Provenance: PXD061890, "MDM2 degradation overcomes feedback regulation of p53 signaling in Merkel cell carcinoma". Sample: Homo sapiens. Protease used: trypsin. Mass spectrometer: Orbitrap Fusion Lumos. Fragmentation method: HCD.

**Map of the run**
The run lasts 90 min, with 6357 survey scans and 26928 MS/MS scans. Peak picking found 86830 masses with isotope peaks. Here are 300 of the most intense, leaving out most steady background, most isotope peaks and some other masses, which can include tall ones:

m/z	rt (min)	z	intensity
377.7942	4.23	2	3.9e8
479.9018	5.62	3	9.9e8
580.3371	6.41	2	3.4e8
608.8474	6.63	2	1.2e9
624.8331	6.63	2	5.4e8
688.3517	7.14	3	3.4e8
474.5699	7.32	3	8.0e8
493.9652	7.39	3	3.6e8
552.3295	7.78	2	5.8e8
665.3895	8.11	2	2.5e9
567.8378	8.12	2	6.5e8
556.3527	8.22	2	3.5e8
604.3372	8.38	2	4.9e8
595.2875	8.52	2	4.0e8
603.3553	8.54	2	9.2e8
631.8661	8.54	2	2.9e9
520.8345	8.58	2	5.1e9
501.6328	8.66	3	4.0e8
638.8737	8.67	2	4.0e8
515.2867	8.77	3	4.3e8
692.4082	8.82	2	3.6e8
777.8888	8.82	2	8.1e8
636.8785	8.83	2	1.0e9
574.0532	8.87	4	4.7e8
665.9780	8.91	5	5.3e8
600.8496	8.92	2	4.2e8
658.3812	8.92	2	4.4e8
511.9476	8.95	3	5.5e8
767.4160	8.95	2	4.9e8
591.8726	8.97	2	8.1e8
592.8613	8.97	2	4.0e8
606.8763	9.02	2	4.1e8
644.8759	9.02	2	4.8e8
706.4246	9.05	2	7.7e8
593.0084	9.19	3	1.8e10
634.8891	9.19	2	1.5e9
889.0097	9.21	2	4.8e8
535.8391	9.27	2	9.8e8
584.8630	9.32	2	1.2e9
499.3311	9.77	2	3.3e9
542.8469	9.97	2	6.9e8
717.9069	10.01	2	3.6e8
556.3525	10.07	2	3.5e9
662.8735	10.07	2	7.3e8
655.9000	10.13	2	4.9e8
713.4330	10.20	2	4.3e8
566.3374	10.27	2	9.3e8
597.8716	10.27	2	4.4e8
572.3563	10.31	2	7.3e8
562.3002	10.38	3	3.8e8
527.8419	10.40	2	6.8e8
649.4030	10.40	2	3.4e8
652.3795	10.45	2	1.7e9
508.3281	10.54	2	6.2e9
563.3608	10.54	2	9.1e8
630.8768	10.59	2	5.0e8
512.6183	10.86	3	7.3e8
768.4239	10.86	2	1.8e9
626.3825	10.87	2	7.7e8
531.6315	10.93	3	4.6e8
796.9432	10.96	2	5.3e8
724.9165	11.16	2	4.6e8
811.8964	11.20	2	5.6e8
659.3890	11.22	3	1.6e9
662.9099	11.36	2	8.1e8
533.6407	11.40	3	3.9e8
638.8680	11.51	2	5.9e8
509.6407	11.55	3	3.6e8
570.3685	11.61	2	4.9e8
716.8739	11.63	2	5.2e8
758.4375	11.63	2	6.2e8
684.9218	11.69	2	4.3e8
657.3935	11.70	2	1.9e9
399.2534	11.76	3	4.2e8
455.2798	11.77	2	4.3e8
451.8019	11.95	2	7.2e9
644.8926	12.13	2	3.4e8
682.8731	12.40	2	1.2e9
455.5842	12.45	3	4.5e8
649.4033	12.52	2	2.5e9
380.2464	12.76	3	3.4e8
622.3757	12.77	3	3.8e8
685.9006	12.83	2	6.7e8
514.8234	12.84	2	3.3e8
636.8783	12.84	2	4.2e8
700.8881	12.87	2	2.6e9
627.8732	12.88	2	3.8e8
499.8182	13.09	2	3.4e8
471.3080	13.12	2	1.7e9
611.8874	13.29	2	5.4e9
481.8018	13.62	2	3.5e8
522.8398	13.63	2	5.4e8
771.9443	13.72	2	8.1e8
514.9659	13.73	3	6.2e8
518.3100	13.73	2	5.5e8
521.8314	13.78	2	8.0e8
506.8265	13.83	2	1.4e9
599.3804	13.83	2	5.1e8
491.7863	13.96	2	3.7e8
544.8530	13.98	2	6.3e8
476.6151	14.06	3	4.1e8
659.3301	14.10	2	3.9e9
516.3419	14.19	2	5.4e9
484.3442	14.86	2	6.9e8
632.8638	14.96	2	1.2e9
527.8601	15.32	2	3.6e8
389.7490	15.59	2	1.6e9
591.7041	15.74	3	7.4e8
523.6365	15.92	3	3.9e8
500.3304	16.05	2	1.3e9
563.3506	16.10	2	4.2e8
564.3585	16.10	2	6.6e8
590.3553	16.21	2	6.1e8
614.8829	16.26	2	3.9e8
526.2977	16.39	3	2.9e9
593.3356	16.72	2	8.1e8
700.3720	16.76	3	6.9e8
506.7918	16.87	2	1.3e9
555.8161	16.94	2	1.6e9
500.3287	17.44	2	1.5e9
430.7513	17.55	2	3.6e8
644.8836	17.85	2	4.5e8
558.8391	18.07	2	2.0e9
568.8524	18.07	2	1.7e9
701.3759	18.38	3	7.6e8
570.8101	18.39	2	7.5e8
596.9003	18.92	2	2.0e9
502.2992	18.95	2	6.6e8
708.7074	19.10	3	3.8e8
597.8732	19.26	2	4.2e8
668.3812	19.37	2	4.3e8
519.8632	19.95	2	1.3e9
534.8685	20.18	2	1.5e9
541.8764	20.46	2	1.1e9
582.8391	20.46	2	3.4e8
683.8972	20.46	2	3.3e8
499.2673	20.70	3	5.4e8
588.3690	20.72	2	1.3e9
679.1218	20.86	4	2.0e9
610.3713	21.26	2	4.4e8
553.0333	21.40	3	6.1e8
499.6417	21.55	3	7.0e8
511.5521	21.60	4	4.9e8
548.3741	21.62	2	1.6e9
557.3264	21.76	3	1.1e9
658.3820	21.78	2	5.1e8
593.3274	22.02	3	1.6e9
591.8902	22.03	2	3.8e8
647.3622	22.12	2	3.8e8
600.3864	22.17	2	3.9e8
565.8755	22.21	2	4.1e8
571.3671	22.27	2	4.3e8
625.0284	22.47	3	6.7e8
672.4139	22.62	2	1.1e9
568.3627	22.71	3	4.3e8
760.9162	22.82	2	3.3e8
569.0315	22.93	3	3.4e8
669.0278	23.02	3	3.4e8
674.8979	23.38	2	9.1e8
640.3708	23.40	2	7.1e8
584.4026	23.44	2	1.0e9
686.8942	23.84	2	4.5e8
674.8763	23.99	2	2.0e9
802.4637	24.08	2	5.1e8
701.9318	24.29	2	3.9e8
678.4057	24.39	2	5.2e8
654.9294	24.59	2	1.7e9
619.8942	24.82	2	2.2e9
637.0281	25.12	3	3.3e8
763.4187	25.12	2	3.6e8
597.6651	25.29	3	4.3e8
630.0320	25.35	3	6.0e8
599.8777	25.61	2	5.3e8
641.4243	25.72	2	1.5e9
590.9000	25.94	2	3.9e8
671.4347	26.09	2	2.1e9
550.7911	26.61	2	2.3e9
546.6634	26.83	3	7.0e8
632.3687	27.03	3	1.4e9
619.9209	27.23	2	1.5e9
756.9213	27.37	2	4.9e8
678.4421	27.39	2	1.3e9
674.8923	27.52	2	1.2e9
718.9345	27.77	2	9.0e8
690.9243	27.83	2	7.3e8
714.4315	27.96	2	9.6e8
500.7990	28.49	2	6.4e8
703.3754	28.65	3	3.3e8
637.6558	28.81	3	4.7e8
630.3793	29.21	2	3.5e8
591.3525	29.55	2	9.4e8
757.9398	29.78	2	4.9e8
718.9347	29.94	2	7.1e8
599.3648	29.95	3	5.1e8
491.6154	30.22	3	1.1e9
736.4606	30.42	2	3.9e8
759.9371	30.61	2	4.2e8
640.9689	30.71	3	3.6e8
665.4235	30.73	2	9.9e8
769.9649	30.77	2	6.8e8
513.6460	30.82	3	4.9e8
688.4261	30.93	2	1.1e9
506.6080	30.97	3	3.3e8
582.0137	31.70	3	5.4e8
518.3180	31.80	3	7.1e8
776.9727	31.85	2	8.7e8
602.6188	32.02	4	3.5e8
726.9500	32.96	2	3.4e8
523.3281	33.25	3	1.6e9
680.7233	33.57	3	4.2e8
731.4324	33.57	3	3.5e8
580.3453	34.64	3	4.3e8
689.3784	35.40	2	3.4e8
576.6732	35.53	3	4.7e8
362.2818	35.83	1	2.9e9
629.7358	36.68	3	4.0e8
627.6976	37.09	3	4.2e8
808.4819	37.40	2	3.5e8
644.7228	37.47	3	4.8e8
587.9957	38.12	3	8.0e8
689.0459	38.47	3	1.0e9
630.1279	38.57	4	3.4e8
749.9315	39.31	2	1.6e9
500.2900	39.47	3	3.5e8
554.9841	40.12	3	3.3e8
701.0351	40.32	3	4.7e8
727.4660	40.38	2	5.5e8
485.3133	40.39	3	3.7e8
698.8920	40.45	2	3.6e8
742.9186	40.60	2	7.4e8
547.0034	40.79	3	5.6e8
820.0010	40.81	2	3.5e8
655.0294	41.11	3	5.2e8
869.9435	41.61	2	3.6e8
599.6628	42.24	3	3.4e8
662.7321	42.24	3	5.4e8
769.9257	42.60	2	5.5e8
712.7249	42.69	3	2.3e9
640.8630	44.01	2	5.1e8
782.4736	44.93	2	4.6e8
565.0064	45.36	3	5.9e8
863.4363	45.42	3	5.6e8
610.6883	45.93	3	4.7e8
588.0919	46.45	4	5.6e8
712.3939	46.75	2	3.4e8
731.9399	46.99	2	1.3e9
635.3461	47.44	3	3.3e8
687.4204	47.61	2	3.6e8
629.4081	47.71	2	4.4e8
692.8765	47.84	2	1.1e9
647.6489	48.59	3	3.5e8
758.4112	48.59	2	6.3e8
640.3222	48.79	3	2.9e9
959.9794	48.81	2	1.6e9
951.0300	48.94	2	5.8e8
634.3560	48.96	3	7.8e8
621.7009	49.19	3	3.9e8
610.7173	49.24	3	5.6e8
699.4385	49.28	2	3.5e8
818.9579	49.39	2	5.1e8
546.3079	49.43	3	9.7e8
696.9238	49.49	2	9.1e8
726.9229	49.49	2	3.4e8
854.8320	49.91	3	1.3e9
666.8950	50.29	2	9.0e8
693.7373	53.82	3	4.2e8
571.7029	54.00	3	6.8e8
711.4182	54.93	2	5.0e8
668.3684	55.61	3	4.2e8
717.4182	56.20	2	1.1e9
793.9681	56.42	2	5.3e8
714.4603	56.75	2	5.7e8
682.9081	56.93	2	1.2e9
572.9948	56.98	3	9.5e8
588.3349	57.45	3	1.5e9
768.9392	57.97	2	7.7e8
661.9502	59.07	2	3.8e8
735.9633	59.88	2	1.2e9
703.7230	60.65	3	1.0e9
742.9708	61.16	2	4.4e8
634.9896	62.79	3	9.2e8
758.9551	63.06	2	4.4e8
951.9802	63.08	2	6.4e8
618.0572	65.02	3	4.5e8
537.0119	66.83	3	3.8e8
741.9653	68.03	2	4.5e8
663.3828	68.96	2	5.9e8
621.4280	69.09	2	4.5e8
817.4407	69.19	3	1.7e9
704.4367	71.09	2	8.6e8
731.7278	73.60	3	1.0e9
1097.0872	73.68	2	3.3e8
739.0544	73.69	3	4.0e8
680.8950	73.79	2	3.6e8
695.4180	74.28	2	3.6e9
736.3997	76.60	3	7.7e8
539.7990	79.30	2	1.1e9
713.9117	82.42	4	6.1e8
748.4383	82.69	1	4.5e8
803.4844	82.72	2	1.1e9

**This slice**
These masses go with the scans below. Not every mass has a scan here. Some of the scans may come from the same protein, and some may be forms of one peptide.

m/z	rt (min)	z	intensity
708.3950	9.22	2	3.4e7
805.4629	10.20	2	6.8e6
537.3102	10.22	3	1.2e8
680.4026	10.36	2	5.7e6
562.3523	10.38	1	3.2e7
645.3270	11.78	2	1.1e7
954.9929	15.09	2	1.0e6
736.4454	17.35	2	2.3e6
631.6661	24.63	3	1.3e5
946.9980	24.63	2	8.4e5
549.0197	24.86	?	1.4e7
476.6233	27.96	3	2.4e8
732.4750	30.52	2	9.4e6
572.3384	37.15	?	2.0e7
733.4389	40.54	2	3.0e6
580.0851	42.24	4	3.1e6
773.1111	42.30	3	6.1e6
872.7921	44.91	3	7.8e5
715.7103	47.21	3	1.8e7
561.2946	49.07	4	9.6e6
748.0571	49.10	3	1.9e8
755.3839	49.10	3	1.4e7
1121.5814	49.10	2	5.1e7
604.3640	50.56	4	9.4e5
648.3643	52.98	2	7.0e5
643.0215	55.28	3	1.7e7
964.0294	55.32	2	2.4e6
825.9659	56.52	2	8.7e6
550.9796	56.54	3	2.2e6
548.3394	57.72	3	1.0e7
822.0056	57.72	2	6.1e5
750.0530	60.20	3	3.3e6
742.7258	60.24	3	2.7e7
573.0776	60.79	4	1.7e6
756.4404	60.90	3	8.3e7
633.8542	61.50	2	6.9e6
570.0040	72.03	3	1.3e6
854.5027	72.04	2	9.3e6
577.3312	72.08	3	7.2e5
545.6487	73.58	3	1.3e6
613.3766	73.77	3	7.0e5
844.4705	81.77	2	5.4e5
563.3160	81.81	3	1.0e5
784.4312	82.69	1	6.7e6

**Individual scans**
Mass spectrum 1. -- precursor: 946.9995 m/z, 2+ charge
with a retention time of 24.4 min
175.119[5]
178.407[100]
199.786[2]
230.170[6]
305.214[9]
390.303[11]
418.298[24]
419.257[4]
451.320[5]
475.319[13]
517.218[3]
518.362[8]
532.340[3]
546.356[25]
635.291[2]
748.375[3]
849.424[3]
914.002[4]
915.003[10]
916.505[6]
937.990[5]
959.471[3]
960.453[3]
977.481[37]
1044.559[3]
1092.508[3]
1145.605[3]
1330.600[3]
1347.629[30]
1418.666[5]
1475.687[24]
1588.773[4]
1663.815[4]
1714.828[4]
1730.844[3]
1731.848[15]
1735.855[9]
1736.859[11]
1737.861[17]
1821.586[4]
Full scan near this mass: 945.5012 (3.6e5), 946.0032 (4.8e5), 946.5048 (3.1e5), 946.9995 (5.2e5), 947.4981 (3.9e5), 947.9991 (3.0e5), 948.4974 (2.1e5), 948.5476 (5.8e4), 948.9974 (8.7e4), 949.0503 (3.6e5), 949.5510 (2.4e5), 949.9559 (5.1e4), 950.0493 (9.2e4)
Best candidate: (tmtpro)-IGAPSADQTLTNMNR, probability 99%
Source protein: E3 ubiquitin-protein ligase UHRF2 (UHRF2, Q96PU4)
Peaks accounted for:
977.481 → y8
1347.629 → y12
546.356 → b3
1475.687 → y14
418.298 → b1
475.319 → b2
390.303 → a1
305.214 → cleaved tag
518.362 → a3
916.505 → b7
937.990 → precursor-H2O^2+
175.119 → y1
1418.666 → y13
517.218 → y4-NH3
1044.559 → b8
1145.605 → b9
1092.508 → y9
748.375 → y6
849.424 → y7
959.471 → y8-H2O
960.453 → y8-NH3
1330.600 → y12-NH3
635.291 → y5

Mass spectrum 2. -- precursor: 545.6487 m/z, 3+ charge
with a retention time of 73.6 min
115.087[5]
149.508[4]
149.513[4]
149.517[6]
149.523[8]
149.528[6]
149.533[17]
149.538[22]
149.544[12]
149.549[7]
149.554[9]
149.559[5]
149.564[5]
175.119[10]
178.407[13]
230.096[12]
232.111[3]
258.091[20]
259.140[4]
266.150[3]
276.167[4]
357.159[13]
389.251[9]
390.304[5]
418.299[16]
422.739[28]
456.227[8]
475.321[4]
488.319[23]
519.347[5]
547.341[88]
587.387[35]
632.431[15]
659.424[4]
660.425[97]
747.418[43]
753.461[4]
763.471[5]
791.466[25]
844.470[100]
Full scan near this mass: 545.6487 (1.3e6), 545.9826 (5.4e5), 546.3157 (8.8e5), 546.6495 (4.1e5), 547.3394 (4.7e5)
Best candidate: (tmtpro)-LELMPC(cam)VVLTR, probability 99%
Source protein: Msx2-interacting protein (SPEN, Q96T58)
Peaks accounted for:
844.470 → y7
660.425 → b3
547.341 → b2
747.418 → y6
587.387 → y5
422.739 → y7^2+
791.466 → b4
488.319 → y4
258.091 → PC(cam) internal
418.299 → b1
632.431 → a3
357.159 → PC(cam)V internal
230.096 → PC(cam)-CO internal
175.119 → y1
389.251 → y3
456.227 → PC(cam)VV internal
763.471 → a4
390.304 → a1
519.347 → a2
276.167 → y2
259.140 → y2-NH3

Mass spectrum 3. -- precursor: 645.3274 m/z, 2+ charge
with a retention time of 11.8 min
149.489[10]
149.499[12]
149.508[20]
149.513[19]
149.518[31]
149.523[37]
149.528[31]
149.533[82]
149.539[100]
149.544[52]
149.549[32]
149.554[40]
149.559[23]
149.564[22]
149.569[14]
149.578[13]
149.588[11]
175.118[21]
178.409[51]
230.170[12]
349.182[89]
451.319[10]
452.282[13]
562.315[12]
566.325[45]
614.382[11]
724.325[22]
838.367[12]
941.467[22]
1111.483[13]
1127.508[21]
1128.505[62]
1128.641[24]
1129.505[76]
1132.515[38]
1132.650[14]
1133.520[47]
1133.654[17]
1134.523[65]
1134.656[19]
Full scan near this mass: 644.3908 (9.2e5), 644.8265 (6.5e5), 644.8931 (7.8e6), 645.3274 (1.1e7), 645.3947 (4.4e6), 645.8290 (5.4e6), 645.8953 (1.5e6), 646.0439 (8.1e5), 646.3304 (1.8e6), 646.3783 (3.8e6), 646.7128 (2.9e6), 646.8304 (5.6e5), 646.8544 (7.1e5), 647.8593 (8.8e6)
Best candidate: (tmtpro)-FNPYDSSR, probability 99%
Source protein: Msx2-interacting protein (SPEN, Q96T58)
Peaks accounted for:
349.182 → y3
566.325 → b2
724.325 → y6
941.467 → b5
175.118 → y1
452.282 → b1
838.367 → y7

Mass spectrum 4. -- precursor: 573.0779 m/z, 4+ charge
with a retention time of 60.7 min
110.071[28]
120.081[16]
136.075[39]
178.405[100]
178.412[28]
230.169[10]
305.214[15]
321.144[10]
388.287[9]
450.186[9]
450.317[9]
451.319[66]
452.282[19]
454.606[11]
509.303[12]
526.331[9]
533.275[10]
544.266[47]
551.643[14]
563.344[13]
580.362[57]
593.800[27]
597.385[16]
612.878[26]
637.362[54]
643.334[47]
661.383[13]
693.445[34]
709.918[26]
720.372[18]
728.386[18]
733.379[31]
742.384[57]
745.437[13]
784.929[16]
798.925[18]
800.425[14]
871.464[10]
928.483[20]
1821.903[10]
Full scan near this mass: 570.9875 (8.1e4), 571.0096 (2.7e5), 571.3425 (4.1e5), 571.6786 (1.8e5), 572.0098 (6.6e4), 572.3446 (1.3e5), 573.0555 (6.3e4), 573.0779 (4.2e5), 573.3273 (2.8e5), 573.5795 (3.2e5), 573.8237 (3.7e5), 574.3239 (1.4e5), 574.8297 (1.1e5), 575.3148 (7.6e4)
Best candidate: none found

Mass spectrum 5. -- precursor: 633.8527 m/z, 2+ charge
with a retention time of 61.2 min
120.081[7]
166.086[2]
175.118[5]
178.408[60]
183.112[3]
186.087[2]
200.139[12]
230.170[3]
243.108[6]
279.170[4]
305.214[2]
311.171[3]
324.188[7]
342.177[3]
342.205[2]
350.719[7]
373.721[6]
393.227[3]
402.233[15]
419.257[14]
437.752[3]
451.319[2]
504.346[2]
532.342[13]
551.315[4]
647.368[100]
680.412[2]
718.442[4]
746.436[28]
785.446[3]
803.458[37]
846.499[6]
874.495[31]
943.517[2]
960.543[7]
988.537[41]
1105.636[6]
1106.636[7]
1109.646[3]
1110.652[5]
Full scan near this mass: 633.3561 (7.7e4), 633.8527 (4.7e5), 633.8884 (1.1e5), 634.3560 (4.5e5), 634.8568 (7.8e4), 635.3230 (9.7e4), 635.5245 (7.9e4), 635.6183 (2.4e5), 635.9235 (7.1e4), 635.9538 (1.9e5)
Best candidate: (tmtpro)-NLDVGANIF, probability 99%
Source protein: Splicing factor 3B subunit 4 (SF3B4, Q15427)
Peaks accounted for:
647.368 → b3
988.537 → b7
803.458 → b5
874.495 → b6
746.436 → b4
419.257 → b1
532.342 → b2
960.543 → a7
120.081 → immonium F
243.108 → GAN internal
846.499 → a6
279.170 → y2
718.442 → a4
785.446 → b5-H2O
342.177 → VGAN internal
504.346 → a2
305.214 → cleaved tag
186.087 → AN internal
166.086 → y1

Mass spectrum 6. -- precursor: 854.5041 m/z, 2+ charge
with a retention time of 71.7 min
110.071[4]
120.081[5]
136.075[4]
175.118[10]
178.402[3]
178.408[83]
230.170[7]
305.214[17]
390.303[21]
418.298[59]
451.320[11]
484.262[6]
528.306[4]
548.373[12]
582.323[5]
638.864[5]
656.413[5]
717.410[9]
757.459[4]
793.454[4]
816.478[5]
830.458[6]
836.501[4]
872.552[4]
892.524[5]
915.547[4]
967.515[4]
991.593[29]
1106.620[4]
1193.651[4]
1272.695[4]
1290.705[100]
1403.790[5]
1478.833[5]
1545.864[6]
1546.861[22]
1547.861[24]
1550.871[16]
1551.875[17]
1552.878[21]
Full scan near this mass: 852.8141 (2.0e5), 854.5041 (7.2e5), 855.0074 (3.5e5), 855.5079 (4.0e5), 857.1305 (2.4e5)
Best candidate: (tmtpro)-LPSDVVTGYLALR, probability 99%
Source protein: INO80 complex subunit C (INO80C, Q6PI98)
Peaks accounted for:
1290.705 → y12
418.298 → b1
991.593 → y9
390.303 → a1
305.214 → cleaved tag
175.118 → y1
717.410 → b4
892.524 → y8
816.478 → b5
915.547 → b6
793.454 → y7
1106.620 → y10
1193.651 → y11
1272.695 → y12-H2O
136.075 → immonium Y

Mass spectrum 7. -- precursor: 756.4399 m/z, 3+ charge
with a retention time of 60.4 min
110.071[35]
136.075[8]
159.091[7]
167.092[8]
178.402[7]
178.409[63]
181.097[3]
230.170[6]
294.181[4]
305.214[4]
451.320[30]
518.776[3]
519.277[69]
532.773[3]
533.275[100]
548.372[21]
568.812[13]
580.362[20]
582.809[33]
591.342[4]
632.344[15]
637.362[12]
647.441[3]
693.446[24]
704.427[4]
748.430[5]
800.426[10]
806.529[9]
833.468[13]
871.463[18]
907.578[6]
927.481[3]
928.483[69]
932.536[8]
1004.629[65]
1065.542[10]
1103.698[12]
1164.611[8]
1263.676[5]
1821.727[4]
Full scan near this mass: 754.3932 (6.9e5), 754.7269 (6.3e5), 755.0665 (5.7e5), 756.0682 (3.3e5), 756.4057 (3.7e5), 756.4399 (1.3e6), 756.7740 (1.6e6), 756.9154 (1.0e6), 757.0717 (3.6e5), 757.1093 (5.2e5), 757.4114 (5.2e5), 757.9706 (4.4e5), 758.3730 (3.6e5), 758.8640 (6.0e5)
Best candidate: (tmtpro)-FGQYAGHVVPTILEK(tmtpro), probability 99%
Source protein: Cytoskeleton-associated protein 5 (CKAP5, Q14008)
Peaks accounted for:
533.275 → b7^2+
928.483 → b6
1004.629 → y6
110.071 → immonium H
582.809 → b8^2+
451.320 → y1
693.446 → y3
580.362 → y2
871.463 → b5
632.344 → b9^2+
1103.698 → y7
637.362 → b3
800.426 → b4
1065.542 → b7
806.529 → y4
1164.611 → b8
136.075 → immonium Y
907.578 → y5
1263.676 → b9
305.214 → cleaved tag

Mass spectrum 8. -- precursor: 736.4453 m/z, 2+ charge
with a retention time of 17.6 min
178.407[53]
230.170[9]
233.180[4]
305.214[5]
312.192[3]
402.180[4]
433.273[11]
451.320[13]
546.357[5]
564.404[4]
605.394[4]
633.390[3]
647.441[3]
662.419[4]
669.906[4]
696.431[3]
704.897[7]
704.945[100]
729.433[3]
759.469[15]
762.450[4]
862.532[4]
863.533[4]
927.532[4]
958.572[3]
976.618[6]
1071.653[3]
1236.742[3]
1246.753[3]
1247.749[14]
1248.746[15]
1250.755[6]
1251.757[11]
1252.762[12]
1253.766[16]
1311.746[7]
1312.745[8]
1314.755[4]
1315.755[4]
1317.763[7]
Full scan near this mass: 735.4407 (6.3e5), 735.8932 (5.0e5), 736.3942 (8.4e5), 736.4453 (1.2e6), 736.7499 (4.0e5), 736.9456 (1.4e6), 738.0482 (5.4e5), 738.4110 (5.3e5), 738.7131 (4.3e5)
Best candidate: (tmtpro)-QLSQM(ox)LK(tmtpro), probability 90%
Source protein: Inositol 1,4,5-trisphosphate-gated calcium channel ITPR3 (ITPR3, Q14573)
Peaks accounted for:
451.320 → y1
433.273 → b1
546.357 → b2
305.214 → cleaved tag
564.404 → y2
863.533 → y5-CH4SO isotope
605.394 → a3
862.532 → y5-CH4SO
633.390 → b3
647.441 → y3-CH4SO

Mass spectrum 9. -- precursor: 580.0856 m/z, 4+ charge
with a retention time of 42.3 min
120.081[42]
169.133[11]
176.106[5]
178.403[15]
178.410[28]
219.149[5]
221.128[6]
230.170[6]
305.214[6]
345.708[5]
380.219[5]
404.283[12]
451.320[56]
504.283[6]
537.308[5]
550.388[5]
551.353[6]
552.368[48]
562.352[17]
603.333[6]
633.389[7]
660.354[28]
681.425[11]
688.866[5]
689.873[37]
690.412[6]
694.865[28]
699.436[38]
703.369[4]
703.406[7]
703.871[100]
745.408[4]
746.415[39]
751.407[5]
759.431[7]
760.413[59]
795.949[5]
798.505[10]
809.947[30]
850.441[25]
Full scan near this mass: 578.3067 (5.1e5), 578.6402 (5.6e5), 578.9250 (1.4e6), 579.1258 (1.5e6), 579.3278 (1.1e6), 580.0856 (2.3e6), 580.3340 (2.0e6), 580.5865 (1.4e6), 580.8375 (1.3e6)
Best candidate: (tmtpro)-VFEGNRPTNSIVFTK(tmtpro), probability 99%
Source protein: Glucose-6-phosphate isomerase (GPI, P06744)
Peaks accounted for:
703.871 → b10^2+
760.413 → b11^2+
451.320 → y1
552.368 → y2
120.081 → immonium F
699.436 → y3
809.947 → b12^2+
660.354 → b9^2+
694.865 → b10-H2O^2+
404.283 → b1
681.425 → y3-H2O
798.505 → y4
603.333 → b8^2+
551.353 → b2
305.214 → cleaved tag
504.283 → b6^2+
751.407 → b11-H2O^2+

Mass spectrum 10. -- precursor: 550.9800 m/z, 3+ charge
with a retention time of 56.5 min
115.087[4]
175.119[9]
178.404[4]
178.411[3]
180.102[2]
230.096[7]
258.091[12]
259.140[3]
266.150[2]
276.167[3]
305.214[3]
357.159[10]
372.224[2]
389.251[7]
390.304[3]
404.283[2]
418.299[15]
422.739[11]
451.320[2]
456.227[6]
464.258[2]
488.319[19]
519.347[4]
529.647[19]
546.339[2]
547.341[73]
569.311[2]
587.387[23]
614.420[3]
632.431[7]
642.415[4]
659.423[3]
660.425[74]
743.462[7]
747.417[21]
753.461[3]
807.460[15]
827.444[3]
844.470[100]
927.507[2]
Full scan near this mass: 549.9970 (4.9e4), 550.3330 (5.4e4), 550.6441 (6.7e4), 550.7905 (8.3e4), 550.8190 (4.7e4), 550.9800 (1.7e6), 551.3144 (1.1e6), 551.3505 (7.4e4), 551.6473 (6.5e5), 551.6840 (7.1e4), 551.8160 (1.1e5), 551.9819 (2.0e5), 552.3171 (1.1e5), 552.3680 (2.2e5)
Against scan 2, this peptide measures about 15.99 Da heavier. Recurring here: scan 2's y1, y2, y3, y4, y5, y6, y7 and y7^2+. Shifted by that mass: that scan's b4 to 807.460.
Best candidate: (tmtpro)-LELM(ox)PC(cam)VVLTR, probability 99%
Source protein: Msx2-interacting protein (SPEN, Q96T58)
Peaks accounted for:
844.470 → y7
660.425 → b3
547.341 → b2
587.387 → y5
747.417 → y6
529.647 → precursor-CH4SO^3+
488.319 → y4
418.299 → b1
807.460 → b4
258.091 → PC(cam) internal
422.739 → y7^2+
357.159 → PC(cam)V internal
175.119 → y1
743.462 → b4-CH4SO
389.251 → y3
632.431 → a3
230.096 → PC(cam)-CO internal
456.227 → PC(cam)VV internal
642.415 → b3-H2O
519.347 → a2
276.167 → y2
259.140 → y2-NH3
827.444 → y7-NH3
305.214 → cleaved tag
390.304 → a1
927.507 → y8-CH4SO
372.224 → y3-NH3
569.311 → PC(cam)VVL internal

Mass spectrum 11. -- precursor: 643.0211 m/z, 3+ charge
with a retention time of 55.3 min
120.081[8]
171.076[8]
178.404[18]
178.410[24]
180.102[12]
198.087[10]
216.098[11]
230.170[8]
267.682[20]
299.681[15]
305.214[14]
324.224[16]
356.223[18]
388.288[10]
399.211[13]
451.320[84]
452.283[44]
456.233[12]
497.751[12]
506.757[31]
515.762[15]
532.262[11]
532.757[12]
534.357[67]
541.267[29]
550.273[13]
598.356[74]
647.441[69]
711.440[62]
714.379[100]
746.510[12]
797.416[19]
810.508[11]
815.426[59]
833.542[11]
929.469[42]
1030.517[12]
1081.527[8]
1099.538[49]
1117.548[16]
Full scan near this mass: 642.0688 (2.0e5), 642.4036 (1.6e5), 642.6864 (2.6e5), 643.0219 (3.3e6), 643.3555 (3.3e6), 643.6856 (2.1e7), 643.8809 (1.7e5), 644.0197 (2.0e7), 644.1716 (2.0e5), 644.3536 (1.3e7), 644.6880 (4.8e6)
Best candidate: (tmtpro)-FFDTNTSVLM(ox)K(tmtpro), probability 99%
Source protein: Cytoskeleton-associated protein 5 (CKAP5, Q14008)
Peaks accounted for:
714.379 → b3
451.320 → y1
598.356 → y2
647.441 → y3-CH4SO
534.357 → y2-CH4SO
711.440 → y3
815.426 → b4
1099.538 → b7-H2O
452.283 → b1
929.469 → b5
267.682 → y2-CH4SO^2+
797.416 → b4-H2O
356.223 → y3^2+
1117.548 → b7
324.224 → y3-CH4SO^2+
299.681 → y2^2+
305.214 → cleaved tag
746.510 → y4-CH4SO
1030.517 → b6
810.508 → y4
833.542 → y5-CH4SO
216.098 → TN internal
198.087 → TN-H2O internal
120.081 → immonium F

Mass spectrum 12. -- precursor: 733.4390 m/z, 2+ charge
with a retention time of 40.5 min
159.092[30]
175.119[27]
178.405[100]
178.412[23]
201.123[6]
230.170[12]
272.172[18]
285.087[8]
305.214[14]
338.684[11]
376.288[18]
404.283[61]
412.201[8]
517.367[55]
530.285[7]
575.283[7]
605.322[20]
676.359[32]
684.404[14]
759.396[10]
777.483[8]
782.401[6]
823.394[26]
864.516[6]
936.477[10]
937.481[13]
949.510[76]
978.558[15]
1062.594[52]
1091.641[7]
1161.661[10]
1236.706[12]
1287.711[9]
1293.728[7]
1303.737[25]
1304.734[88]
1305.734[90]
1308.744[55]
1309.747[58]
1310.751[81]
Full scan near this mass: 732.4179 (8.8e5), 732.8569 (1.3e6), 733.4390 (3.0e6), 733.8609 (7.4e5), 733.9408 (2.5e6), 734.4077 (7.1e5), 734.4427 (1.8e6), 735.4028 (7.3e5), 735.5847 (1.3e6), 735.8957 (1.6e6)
Best candidate: (tmtpro)-VLPYSNITVR, probability 99%
Source protein: Msx2-interacting protein (SPEN, Q96T58)
Peaks accounted for:
949.510 → y8
404.283 → b1
517.367 → b2
1062.594 → y9
175.119 → y1
376.288 → a1
978.558 → b6
305.214 → cleaved tag
777.483 → b4
1091.641 → b7
575.283 → PYSNI internal
864.516 → b5

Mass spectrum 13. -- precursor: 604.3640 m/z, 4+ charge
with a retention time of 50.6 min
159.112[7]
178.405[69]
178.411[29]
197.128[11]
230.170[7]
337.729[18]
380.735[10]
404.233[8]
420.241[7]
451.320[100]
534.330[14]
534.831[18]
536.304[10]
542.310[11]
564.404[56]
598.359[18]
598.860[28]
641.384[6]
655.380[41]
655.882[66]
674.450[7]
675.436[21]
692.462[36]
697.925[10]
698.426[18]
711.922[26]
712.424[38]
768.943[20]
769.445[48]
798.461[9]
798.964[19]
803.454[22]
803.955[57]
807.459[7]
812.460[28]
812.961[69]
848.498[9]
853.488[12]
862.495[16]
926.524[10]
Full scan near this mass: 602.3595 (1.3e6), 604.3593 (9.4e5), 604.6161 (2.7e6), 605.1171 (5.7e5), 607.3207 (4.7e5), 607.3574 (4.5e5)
Best candidate: (tmtpro)-DALRPPLQNINSVQLK(tmtpro), probability 99%
Source protein: Cytoskeleton-associated protein 5 (CKAP5, Q14008)
Peaks accounted for:
451.320 → y1
655.882 → b9^2+ isotope
564.404 → y2
655.380 → b9^2+
712.424 → b10^2+ isotope
692.462 → y3
812.460 → b12^2+
711.922 → b10^2+
803.454 → b12-H2O^2+
675.436 → y3-NH3
768.943 → b11^2+
598.359 → b8^2+
534.831 → b7^2+ isotope
534.330 → b7^2+
853.488 → b13-NH3^2+
380.735 → b4^2+
420.241 → b1
674.450 → y3-H2O

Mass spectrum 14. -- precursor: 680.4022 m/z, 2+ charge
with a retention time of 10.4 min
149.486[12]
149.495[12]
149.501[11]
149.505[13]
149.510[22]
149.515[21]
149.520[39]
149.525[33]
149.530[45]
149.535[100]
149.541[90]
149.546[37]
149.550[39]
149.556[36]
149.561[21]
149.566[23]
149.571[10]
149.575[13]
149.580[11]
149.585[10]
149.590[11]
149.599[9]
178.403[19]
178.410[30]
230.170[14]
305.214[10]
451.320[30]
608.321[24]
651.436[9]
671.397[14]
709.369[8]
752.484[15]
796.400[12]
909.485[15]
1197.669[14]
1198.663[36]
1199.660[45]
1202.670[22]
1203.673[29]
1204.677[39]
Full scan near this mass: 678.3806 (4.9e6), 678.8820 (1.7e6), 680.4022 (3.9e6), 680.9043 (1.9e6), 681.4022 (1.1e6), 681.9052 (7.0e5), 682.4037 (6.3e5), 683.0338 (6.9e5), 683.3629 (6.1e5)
Best candidate: (tmtpro)-STDTSLK(tmtpro), probability 90%
Source protein: Msx2-interacting protein (SPEN, Q96T58) (or a close relative)
Peaks accounted for:
451.320 → y1
608.321 → b3
752.484 → y4
909.485 → b6
671.397 → precursor-H2O^2+
796.400 → b5
305.214 → cleaved tag
651.436 → y3
709.369 → b4

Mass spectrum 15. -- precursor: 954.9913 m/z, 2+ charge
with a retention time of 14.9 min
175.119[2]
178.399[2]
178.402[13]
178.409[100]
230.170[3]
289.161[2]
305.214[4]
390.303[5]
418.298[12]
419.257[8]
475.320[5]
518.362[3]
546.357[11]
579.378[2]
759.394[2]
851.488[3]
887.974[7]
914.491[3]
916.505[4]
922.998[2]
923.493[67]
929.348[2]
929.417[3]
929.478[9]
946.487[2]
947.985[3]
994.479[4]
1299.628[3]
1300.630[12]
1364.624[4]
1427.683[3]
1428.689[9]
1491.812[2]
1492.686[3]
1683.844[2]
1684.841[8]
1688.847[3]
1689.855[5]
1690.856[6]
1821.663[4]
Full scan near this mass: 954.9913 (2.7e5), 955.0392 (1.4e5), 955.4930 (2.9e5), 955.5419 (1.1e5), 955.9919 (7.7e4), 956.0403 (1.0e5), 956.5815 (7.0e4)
Against scan 1, the neutral mass is about 15.98 Da heavier. Shared peaks include that scan's b1, b2, b3, b7 and y1.
Best candidate: (tmtpro)-IGAPSADQTLTNM(ox)NR, probability 90%
Source protein: E3 ubiquitin-protein ligase UHRF2 (UHRF2, Q96PU4)
Peaks accounted for:
418.298 → b1
546.357 → b3
929.478 → y8-CH4SO
390.303 → a1
475.320 → b2
305.214 → cleaved tag
916.505 → b7
1299.628 → y12-CH4SO
518.362 → a3
1427.683 → y14-CH4SO
946.487 → precursor-NH3^2+
175.119 → y1
922.998 → precursor-CH4SO^2+
289.161 → y2

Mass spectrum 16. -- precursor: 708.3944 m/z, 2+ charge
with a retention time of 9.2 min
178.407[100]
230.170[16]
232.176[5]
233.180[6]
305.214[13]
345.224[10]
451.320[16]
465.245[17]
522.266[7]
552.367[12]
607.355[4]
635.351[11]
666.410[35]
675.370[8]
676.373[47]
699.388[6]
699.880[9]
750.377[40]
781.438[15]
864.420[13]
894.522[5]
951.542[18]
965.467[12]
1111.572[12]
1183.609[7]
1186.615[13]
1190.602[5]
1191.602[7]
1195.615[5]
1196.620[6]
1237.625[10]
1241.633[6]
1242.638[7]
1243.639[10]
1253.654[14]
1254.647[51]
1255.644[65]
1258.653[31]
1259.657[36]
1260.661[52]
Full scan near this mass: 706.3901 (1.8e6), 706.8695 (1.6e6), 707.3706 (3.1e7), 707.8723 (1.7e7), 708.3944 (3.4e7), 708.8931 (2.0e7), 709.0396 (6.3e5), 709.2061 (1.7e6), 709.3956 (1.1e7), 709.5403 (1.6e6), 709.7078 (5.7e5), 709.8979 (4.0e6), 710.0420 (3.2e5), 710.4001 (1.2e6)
Best candidate: (tmtpro)-C(cam)GLDNTK(tmtpro), probability 99%
Source protein: Cytoskeleton-associated protein 5 (CKAP5, Q14008)
Peaks accounted for:
750.377 → b4
666.410 → y3
951.542 → y6
465.245 → b1
451.320 → y1
781.438 → y4
864.420 → b5
305.214 → cleaved tag
552.367 → y2
965.467 → b6
635.351 → b3
699.880 → precursor-NH3^2+
522.266 → b2
699.388 → precursor-H2O^2+
894.522 → y5
607.355 → a3

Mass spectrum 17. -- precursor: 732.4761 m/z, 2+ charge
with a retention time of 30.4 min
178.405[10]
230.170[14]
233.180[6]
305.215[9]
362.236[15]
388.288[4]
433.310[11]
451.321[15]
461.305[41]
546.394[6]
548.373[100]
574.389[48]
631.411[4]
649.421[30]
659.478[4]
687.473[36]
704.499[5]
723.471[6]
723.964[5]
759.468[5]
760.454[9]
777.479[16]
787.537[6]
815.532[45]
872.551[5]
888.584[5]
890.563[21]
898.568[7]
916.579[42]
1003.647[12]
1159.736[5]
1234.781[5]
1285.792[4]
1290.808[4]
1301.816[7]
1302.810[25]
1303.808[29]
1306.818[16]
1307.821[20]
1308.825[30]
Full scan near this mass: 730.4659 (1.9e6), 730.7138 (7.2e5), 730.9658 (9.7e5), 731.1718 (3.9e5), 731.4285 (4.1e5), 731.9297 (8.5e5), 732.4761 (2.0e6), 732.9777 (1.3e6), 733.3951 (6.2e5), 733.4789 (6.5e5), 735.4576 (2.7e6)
Best candidate: (tmtpro)-GVILQTPK(tmtpro), probability 99%
Source protein: Splicing factor 3B subunit 4 (SF3B4, Q15427)
Peaks accounted for:
548.373 → y2
574.389 → b3
815.532 → b5
916.579 → b6
461.305 → b2
687.473 → b4
649.421 → y3
890.563 → y5
777.479 → y4
362.236 → b1
451.321 → y1
1003.647 → y6
433.310 → a2
760.454 → y4-NH3
305.215 → cleaved tag
898.568 → b6-H2O
723.471 → precursor-H2O^2+
546.394 → a3
787.537 → a5
872.551 → y5-H2O
888.584 → a6
723.964 → precursor-NH3^2+
759.468 → y4-H2O
631.411 → y3-H2O
659.478 → a4

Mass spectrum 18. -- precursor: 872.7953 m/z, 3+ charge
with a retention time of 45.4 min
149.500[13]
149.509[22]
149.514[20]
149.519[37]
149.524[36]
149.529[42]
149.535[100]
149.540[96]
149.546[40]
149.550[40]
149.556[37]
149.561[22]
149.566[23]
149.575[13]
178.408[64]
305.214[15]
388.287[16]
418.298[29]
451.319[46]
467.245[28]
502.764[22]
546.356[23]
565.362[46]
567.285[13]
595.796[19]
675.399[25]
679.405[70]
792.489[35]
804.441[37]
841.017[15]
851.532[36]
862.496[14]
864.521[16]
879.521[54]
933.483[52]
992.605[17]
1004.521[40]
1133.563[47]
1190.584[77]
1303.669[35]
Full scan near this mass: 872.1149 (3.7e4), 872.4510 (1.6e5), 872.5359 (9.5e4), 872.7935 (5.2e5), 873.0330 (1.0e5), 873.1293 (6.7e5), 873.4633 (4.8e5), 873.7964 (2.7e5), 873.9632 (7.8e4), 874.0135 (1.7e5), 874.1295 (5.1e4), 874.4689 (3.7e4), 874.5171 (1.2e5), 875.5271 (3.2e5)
Best candidate: (tmtpro)-IQEEEAEGISSM(ox)LSLNNK(tmtpro), probability 99%
Source protein: Inositol 1,4,5-trisphosphate-gated calcium channel ITPR3 (ITPR3, Q14573)
Peaks accounted for:
1190.584 → b8
679.405 → y3
879.521 → y5
933.483 → b5
1133.563 → b7
565.362 → y2
451.319 → y1
1004.521 → b6
804.441 → b4
1303.669 → b9
792.489 → y4
418.298 → b1
675.399 → b3
546.356 → b2
992.605 → y6
305.214 → cleaved tag
862.496 → y5-NH3

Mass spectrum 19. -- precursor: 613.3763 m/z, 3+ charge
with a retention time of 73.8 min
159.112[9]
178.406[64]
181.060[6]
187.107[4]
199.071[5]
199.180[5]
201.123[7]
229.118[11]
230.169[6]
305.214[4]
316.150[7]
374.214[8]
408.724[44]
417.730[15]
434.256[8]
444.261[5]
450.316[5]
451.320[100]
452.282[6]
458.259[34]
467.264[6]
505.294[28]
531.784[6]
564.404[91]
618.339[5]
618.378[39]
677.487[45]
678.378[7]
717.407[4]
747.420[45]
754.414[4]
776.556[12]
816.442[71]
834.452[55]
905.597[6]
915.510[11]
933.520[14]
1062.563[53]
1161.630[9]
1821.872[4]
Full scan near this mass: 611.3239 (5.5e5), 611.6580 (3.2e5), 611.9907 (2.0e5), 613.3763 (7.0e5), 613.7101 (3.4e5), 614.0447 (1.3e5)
Best candidate: (tmtpro)-EALESVEVLIK(tmtpro), probability 99%
Source protein: Cytoskeleton-associated protein 5 (CKAP5, Q14008)
Peaks accounted for:
451.320 → y1
564.404 → y2
816.442 → b5-H2O
834.452 → b5
1062.563 → b7
677.487 → y3
747.420 → b4
618.378 → b3
505.294 → b2
933.520 → b6
776.556 → y4
229.118 → VE internal
915.510 → b6-H2O
159.112 → SV-CO internal
1161.630 → b8
434.256 → b1
316.150 → ESV internal
201.123 → VE-CO internal
905.597 → y5
305.214 → cleaved tag
187.107 → SV internal

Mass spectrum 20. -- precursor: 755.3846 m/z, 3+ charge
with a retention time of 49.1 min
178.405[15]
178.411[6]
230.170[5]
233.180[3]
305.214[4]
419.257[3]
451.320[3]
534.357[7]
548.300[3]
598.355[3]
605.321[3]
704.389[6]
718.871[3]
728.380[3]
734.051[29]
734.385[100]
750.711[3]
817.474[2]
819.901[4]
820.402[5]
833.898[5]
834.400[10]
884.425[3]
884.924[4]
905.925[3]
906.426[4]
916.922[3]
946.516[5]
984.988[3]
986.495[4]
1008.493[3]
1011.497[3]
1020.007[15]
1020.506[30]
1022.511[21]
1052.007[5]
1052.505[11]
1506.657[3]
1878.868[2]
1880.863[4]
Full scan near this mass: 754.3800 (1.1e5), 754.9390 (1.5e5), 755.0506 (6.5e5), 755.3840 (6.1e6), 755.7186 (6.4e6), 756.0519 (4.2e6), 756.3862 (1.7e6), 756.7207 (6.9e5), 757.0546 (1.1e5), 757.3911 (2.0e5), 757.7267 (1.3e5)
Best candidate: (tmtpro)-NEGVIEFVSYSDM(ox)K(tmtpro) plus a sodium ion in place of a proton (+21.982 Da), site not determined, probability 40%; or none of these, probability 60%
Source protein: Serine/arginine-rich splicing factor 4 (SRSF4, Q08170), if the peptide is right
Peaks accounted for:
734.051 → precursor-CH4SO^3+
534.357 → y2-CH4SO
704.389 → b4
946.516 → b6
305.214 → cleaved tag
548.300 → b2
451.320 → y1
1008.493 → y6-CH4SO
598.355 → y2
419.257 → b1
605.321 → b3
817.474 → b5

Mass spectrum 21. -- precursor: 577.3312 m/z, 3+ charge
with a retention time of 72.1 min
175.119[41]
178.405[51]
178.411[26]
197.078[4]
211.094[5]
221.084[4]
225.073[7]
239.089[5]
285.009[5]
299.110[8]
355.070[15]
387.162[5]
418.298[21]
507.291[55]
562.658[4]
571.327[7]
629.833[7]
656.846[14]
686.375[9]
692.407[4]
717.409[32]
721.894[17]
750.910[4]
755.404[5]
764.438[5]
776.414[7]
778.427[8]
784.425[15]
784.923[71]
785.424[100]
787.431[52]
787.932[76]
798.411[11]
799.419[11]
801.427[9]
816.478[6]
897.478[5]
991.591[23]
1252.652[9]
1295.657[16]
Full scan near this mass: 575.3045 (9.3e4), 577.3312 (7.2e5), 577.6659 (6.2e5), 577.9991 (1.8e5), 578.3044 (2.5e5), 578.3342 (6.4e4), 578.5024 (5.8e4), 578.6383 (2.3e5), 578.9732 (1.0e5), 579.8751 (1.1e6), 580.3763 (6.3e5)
Best candidate: unknown

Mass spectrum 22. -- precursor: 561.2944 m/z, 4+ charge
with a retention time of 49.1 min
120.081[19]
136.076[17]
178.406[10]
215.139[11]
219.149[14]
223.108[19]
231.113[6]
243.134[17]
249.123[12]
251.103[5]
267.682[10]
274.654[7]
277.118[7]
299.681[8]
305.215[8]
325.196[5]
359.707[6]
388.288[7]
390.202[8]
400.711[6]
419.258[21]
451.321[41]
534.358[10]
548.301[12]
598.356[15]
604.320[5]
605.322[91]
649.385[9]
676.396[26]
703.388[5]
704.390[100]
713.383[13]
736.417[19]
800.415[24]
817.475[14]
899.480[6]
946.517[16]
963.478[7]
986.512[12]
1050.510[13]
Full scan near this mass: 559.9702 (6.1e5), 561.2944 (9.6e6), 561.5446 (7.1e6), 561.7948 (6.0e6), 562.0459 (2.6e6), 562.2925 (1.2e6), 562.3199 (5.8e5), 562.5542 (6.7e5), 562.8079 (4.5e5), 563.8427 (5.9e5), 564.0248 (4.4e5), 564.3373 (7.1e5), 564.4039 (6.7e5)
Best candidate: (tmtpro)-NEGVIEFVSYSDM(ox)K(tmtpro), probability 99%
Source protein: Serine/arginine-rich splicing factor 4 (SRSF4, Q08170)
Peaks accounted for:
704.390 → b4
605.322 → b3
451.321 → y1
676.396 → a4
800.415 → y4
419.258 → b1
223.108 → SY-CO internal
736.417 → y4-CH4SO
120.081 → immonium F
243.134 → IE internal
136.076 → immonium Y
946.517 → b6
598.356 → y2
817.475 → b5
1050.510 → y6
713.383 → y3
548.301 → b2
249.123 → EF-CO internal
986.512 → y6-CH4SO
215.139 → IE-CO internal
534.358 → y2-CH4SO
267.682 → y2-CH4SO^2+
649.385 → y3-CH4SO
305.215 → cleaved tag
299.681 → y2^2+
390.202 → IEF internal
963.478 → y5
277.118 → EF internal
899.480 → y5-CH4SO
400.711 → y4^2+
251.103 → SY internal

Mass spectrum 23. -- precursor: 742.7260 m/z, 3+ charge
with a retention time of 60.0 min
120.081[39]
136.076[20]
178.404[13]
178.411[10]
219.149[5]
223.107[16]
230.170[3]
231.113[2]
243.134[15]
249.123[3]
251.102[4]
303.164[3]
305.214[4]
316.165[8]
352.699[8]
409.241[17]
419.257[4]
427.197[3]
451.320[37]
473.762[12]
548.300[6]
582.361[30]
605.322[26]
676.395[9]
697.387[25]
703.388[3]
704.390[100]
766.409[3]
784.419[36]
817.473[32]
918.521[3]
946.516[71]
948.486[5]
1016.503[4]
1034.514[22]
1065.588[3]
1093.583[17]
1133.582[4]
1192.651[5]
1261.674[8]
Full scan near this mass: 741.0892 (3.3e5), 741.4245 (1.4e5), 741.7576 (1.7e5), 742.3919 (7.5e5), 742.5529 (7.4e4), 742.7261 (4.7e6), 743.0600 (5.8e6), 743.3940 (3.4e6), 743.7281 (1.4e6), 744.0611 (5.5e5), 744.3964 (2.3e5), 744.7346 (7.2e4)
Compared with scan 22, the neutral mass is about 15.99 Da lighter. Recurring here: that scan's b1, b2, b3, b4, b5, b6 and y1. Moved by the same mass: that scan's y2 to 582.361, y3 to 697.387, y4 to 784.419, y6 to 1034.514.
Best candidate: (tmtpro)-NEGVIEFVSYSDMK(tmtpro), probability 99%
Source protein: Serine/arginine-rich splicing factor 4 (SRSF4, Q08170)
Peaks accounted for:
704.390 → b4
946.516 → b6
120.081 → immonium F
451.320 → y1
784.419 → y4
817.473 → b5
582.361 → y2
605.322 → b3
697.387 → y3
1034.514 → y6
136.076 → immonium Y
1093.583 → b7
223.107 → SY-CO internal
243.134 → IE internal
676.395 → a4
1261.674 → b9-H2O
548.300 → b2
1192.651 → b8
419.257 → b1
251.102 → SY internal
305.214 → cleaved tag
1133.582 → y7
1016.503 → y6-H2O
766.409 → y4-H2O
918.521 → a6
1065.588 → a7

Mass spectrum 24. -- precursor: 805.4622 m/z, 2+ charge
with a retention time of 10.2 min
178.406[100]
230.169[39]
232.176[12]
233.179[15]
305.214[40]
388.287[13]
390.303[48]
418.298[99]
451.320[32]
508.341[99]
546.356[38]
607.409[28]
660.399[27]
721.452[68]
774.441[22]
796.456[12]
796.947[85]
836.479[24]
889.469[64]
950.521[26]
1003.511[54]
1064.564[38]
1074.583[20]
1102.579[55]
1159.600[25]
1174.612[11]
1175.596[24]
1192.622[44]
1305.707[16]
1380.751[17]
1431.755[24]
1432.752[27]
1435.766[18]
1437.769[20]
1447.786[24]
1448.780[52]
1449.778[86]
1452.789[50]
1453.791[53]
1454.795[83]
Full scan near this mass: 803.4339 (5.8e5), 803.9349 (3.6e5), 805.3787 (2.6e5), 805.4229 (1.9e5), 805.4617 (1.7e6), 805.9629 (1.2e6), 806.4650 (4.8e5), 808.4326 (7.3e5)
Best candidate: (tmtpro)-IQNNDNVGK(tmtpro), probability 99%
Source protein: Serine/arginine-rich splicing factor 4 (SRSF4, Q08170)
Peaks accounted for:
418.298 → b1
508.341 → y2
796.947 → precursor-NH3^2+
721.452 → y4
889.469 → b5
1102.579 → b7
1003.511 → b6
390.303 → a1
1192.622 → y8
305.214 → cleaved tag
546.356 → b2
1064.564 → y7
451.320 → y1
607.409 → y3
660.399 → b3
950.521 → y6
1159.600 → b8
1175.596 → y8-NH3
836.479 → y5
774.441 → b4
1074.583 → a7
796.456 → precursor-H2O^2+
1174.612 → y8-H2O

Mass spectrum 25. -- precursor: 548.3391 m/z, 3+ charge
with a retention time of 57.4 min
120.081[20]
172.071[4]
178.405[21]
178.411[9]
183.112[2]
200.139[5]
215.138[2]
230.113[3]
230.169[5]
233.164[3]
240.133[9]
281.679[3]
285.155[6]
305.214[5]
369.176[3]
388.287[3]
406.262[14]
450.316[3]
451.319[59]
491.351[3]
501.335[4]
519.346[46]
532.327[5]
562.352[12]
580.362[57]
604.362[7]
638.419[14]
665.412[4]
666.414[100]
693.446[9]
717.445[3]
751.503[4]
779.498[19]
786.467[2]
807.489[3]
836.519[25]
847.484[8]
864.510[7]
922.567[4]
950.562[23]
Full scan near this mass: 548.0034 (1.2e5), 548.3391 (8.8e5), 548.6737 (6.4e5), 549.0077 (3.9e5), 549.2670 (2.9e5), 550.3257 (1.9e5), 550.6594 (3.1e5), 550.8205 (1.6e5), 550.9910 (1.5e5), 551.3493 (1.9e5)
Best candidate: (tmtpro)-TLFIGNLEK(tmtpro), probability 99%
Source protein: Msx2-interacting protein (SPEN, Q96T58)
Peaks accounted for:
666.414 → b3
451.319 → y1
580.362 → y2
519.346 → b2
836.519 → b5
950.562 → b6
120.081 → immonium F
779.498 → b4
638.419 → a3
406.262 → b1
562.352 → y2-H2O
693.446 → y3
847.484 → y5-NH3
864.510 → y5
285.155 → IGN internal
305.214 → cleaved tag
922.567 → a6
501.335 → b2-H2O
751.503 → a4
172.071 → GN internal
281.679 → y2-H2O^2+
491.351 → a2
807.489 → y4

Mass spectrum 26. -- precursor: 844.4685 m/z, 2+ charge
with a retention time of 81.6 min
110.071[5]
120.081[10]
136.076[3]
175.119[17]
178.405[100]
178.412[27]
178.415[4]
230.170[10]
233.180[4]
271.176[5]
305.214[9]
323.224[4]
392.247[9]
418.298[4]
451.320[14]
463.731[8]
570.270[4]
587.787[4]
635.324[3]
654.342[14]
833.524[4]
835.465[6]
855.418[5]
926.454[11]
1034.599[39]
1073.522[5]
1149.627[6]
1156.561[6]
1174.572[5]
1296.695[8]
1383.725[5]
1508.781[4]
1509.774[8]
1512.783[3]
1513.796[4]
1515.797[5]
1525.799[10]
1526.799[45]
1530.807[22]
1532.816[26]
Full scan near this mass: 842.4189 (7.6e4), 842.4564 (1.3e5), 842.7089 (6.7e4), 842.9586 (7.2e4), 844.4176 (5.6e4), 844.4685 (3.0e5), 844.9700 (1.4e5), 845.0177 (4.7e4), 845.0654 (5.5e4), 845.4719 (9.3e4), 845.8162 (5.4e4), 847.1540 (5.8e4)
Best candidate: (tmtpro)-SFDSNAFTLLLR, probability 99%
Source protein: COMM domain-containing protein 3 (COMMD3, Q9UBI1)
Peaks accounted for:
1034.599 → y9
175.119 → y1
654.342 → b3
926.454 → b6
120.081 → immonium F
392.247 → b1
305.214 → cleaved tag
1296.695 → y11
835.465 → precursor-H2O^2+
1156.561 → b8-H2O
1149.627 → y10
1073.522 → b7
1174.572 → b8
271.176 → y2-NH3
855.418 → b5
833.524 → y7

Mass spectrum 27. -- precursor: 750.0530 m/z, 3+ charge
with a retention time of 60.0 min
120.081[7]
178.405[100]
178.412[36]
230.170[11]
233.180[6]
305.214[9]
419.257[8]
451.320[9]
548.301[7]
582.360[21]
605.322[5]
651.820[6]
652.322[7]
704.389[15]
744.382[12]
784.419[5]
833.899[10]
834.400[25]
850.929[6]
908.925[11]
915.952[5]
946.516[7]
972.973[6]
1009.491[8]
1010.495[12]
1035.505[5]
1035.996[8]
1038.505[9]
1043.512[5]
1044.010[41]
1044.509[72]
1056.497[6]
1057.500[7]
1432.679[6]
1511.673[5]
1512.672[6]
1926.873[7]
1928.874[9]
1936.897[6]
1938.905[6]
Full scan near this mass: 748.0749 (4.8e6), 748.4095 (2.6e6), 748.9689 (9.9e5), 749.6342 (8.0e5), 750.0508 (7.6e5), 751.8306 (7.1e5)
Relative to scan 23, this peptide measures about 21.98 Da heavier. The peaks in common include that scan's b1, b2, b3, b4, b6, y1 and y2. Shifted by that mass: scan 23's y6 to 1056.497.
Best candidate: (tmtpro)-NEGVIEFVSYSDMK(tmtpro) and a sodium ion in place of a proton (+21.982 Da), position not fixed by the fragments, probability 90%
Source protein: Serine/arginine-rich splicing factor 4 (SRSF4, Q08170)
Peaks accounted for:
582.360 → y2
704.389 → b4
744.382 → precursor-NH3^3+
451.320 → y1
305.214 → cleaved tag
419.257 → b1
120.081 → immonium F
548.301 → b2
652.322 → y8^2+ isotope
946.516 → b6
1057.500 → y6 isotope
1056.497 → y6
850.929 → y12^2+
651.820 → y8^2+
605.322 → b3

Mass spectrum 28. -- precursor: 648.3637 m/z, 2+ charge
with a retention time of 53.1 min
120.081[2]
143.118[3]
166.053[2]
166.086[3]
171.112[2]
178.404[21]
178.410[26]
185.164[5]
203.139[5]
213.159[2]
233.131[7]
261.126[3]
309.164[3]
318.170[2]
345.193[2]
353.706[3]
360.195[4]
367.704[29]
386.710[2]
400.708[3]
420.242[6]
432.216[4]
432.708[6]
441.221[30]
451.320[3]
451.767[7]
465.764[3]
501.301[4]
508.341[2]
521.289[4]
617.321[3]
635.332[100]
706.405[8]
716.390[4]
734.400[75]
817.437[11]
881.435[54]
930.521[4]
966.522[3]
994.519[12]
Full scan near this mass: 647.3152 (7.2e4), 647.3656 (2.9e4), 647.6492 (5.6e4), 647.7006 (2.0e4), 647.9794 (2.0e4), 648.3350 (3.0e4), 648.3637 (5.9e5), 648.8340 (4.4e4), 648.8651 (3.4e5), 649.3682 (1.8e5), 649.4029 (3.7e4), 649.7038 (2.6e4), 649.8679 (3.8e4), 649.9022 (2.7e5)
Best candidate: (tmtpro)-DTNVM(ox)LVAL, probability 99%
Source protein: Cytoskeleton-associated protein 5 (CKAP5, Q14008)
Peaks accounted for:
635.332 → b3
734.400 → b4
881.435 → b5
994.519 → b6
817.437 → b5-CH4SO
706.405 → a4
233.131 → M(ox)L-CO internal
420.242 → b1
185.164 → LV-CO internal
203.139 → y2
360.195 → VM(ox)L internal
716.390 → b4-H2O
521.289 → b2
930.521 → b6-CH4SO
261.126 → M(ox)L internal
143.118 → VA-CO internal
617.321 → b3-H2O
966.522 → a6
213.159 → LV internal
171.112 → VA internal

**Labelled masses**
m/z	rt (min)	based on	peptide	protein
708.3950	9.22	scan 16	(tmtpro)-C(cam)GLDNTK(tmtpro)	CKAP5
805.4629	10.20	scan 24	(tmtpro)-IQNNDNVGK(tmtpro)	SRSF4
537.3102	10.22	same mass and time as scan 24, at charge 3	(tmtpro)-IQNNDNVGK(tmtpro)	SRSF4
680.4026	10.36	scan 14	(tmtpro)-STDTSLK(tmtpro)	SPEN (or a close relative)
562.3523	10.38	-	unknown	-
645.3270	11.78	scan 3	(tmtpro)-FNPYDSSR	SPEN
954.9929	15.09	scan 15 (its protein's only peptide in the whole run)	(tmtpro)-IGAPSADQTLTNM(ox)NR	UHRF2 (rests on one peptide)
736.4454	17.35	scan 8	(tmtpro)-QLSQM(ox)LK(tmtpro)	ITPR3
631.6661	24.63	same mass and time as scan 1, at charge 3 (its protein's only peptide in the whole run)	(tmtpro)-IGAPSADQTLTNMNR	UHRF2 (rests on one peptide)
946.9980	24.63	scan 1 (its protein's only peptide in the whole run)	(tmtpro)-IGAPSADQTLTNMNR	UHRF2 (rests on one peptide)
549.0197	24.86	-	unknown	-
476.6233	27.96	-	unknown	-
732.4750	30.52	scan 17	(tmtpro)-GVILQTPK(tmtpro)	SF3B4
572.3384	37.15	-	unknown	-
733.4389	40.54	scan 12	(tmtpro)-VLPYSNITVR	SPEN
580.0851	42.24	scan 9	(tmtpro)-VFEGNRPTNSIVFTK(tmtpro)	GPI
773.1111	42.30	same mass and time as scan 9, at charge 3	(tmtpro)-VFEGNRPTNSIVFTK(tmtpro)	GPI
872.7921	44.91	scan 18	(tmtpro)-IQEEEAEGISSM(ox)LSLNNK(tmtpro)	ITPR3
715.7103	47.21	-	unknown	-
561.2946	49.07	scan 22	(tmtpro)-NEGVIEFVSYSDM(ox)K(tmtpro)	SRSF4
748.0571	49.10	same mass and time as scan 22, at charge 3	(tmtpro)-NEGVIEFVSYSDM(ox)K(tmtpro)	SRSF4
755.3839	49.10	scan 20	(tmtpro)-NEGVIEFVSYSDM(ox)K(tmtpro) and a sodium ion in place of a proton (+21.982 Da), position not fixed by the fragments (only a guess)	SRSF4, if the peptide is right
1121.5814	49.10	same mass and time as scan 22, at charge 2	(tmtpro)-NEGVIEFVSYSDM(ox)K(tmtpro)	SRSF4
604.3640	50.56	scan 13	(tmtpro)-DALRPPLQNINSVQLK(tmtpro)	CKAP5
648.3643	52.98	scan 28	(tmtpro)-DTNVM(ox)LVAL	CKAP5
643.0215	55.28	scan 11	(tmtpro)-FFDTNTSVLM(ox)K(tmtpro)	CKAP5
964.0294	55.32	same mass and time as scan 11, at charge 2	(tmtpro)-FFDTNTSVLM(ox)K(tmtpro)	CKAP5
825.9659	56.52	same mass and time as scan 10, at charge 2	(tmtpro)-LELM(ox)PC(cam)VVLTR	SPEN
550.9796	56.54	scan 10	(tmtpro)-LELM(ox)PC(cam)VVLTR	SPEN
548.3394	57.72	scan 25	(tmtpro)-TLFIGNLEK(tmtpro)	SPEN
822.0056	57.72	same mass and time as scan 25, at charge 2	(tmtpro)-TLFIGNLEK(tmtpro)	SPEN
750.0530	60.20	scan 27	(tmtpro)-NEGVIEFVSYSDMK(tmtpro) plus a sodium ion in place of a proton (+21.982 Da), site not determined	SRSF4
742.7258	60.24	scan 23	(tmtpro)-NEGVIEFVSYSDMK(tmtpro)	SRSF4
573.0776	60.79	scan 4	unknown	-
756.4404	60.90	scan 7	(tmtpro)-FGQYAGHVVPTILEK(tmtpro)	CKAP5
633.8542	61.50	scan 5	(tmtpro)-NLDVGANIF	SF3B4
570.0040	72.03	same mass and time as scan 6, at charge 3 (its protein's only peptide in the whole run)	(tmtpro)-LPSDVVTGYLALR	INO80C (rests on one peptide)
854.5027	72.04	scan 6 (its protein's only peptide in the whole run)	(tmtpro)-LPSDVVTGYLALR	INO80C (rests on one peptide)
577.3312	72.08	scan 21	unknown	-
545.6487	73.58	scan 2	(tmtpro)-LELMPC(cam)VVLTR	SPEN
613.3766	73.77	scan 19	(tmtpro)-EALESVEVLIK(tmtpro)	CKAP5
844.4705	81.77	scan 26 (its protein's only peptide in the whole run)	(tmtpro)-SFDSNAFTLLLR	COMMD3 (rests on one peptide)
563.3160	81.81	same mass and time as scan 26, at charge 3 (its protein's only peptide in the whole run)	(tmtpro)-SFDSNAFTLLLR	COMMD3 (rests on one peptide)
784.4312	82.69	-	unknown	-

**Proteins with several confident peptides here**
- Scans 2, 3, 10, 12, 14 and 25: 5 peptides of Msx2-interacting protein (SPEN, Q96T58). These scans cover residues 346-352, 439-447, 872-882, 1294-1303 and 1309-1316 of its 3664 residues. 1 of the peptides could also come from a close relative.
- Scans 5 and 17: 2 peptides of Splicing factor 3B subunit 4 (SF3B4, Q15427). These scans cover residues 95-103 and 124-131 of its 424 residues.
- Scans 7, 11, 13, 16, 19 and 28: 6 peptides of Cytoskeleton-associated protein 5 (CKAP5, Q14008). These scans cover residues 197-212, 298-308, 331-339, 355-369, 1253-1263 and 1946-1952 of its 2032 residues.
- Scans 8 and 18: 2 peptides of Inositol 1,4,5-trisphosphate-gated calcium channel ITPR3 (ITPR3, Q14573). These scans cover residues 2077-2101 of its 2671 residues.
- Scans 22, 23, 24 and 27: 2 peptides of Serine/arginine-rich splicing factor 4 (SRSF4, Q08170). These scans cover residues 141-154 and 277-285 of its 494 residues. Scan 20 may belong here too.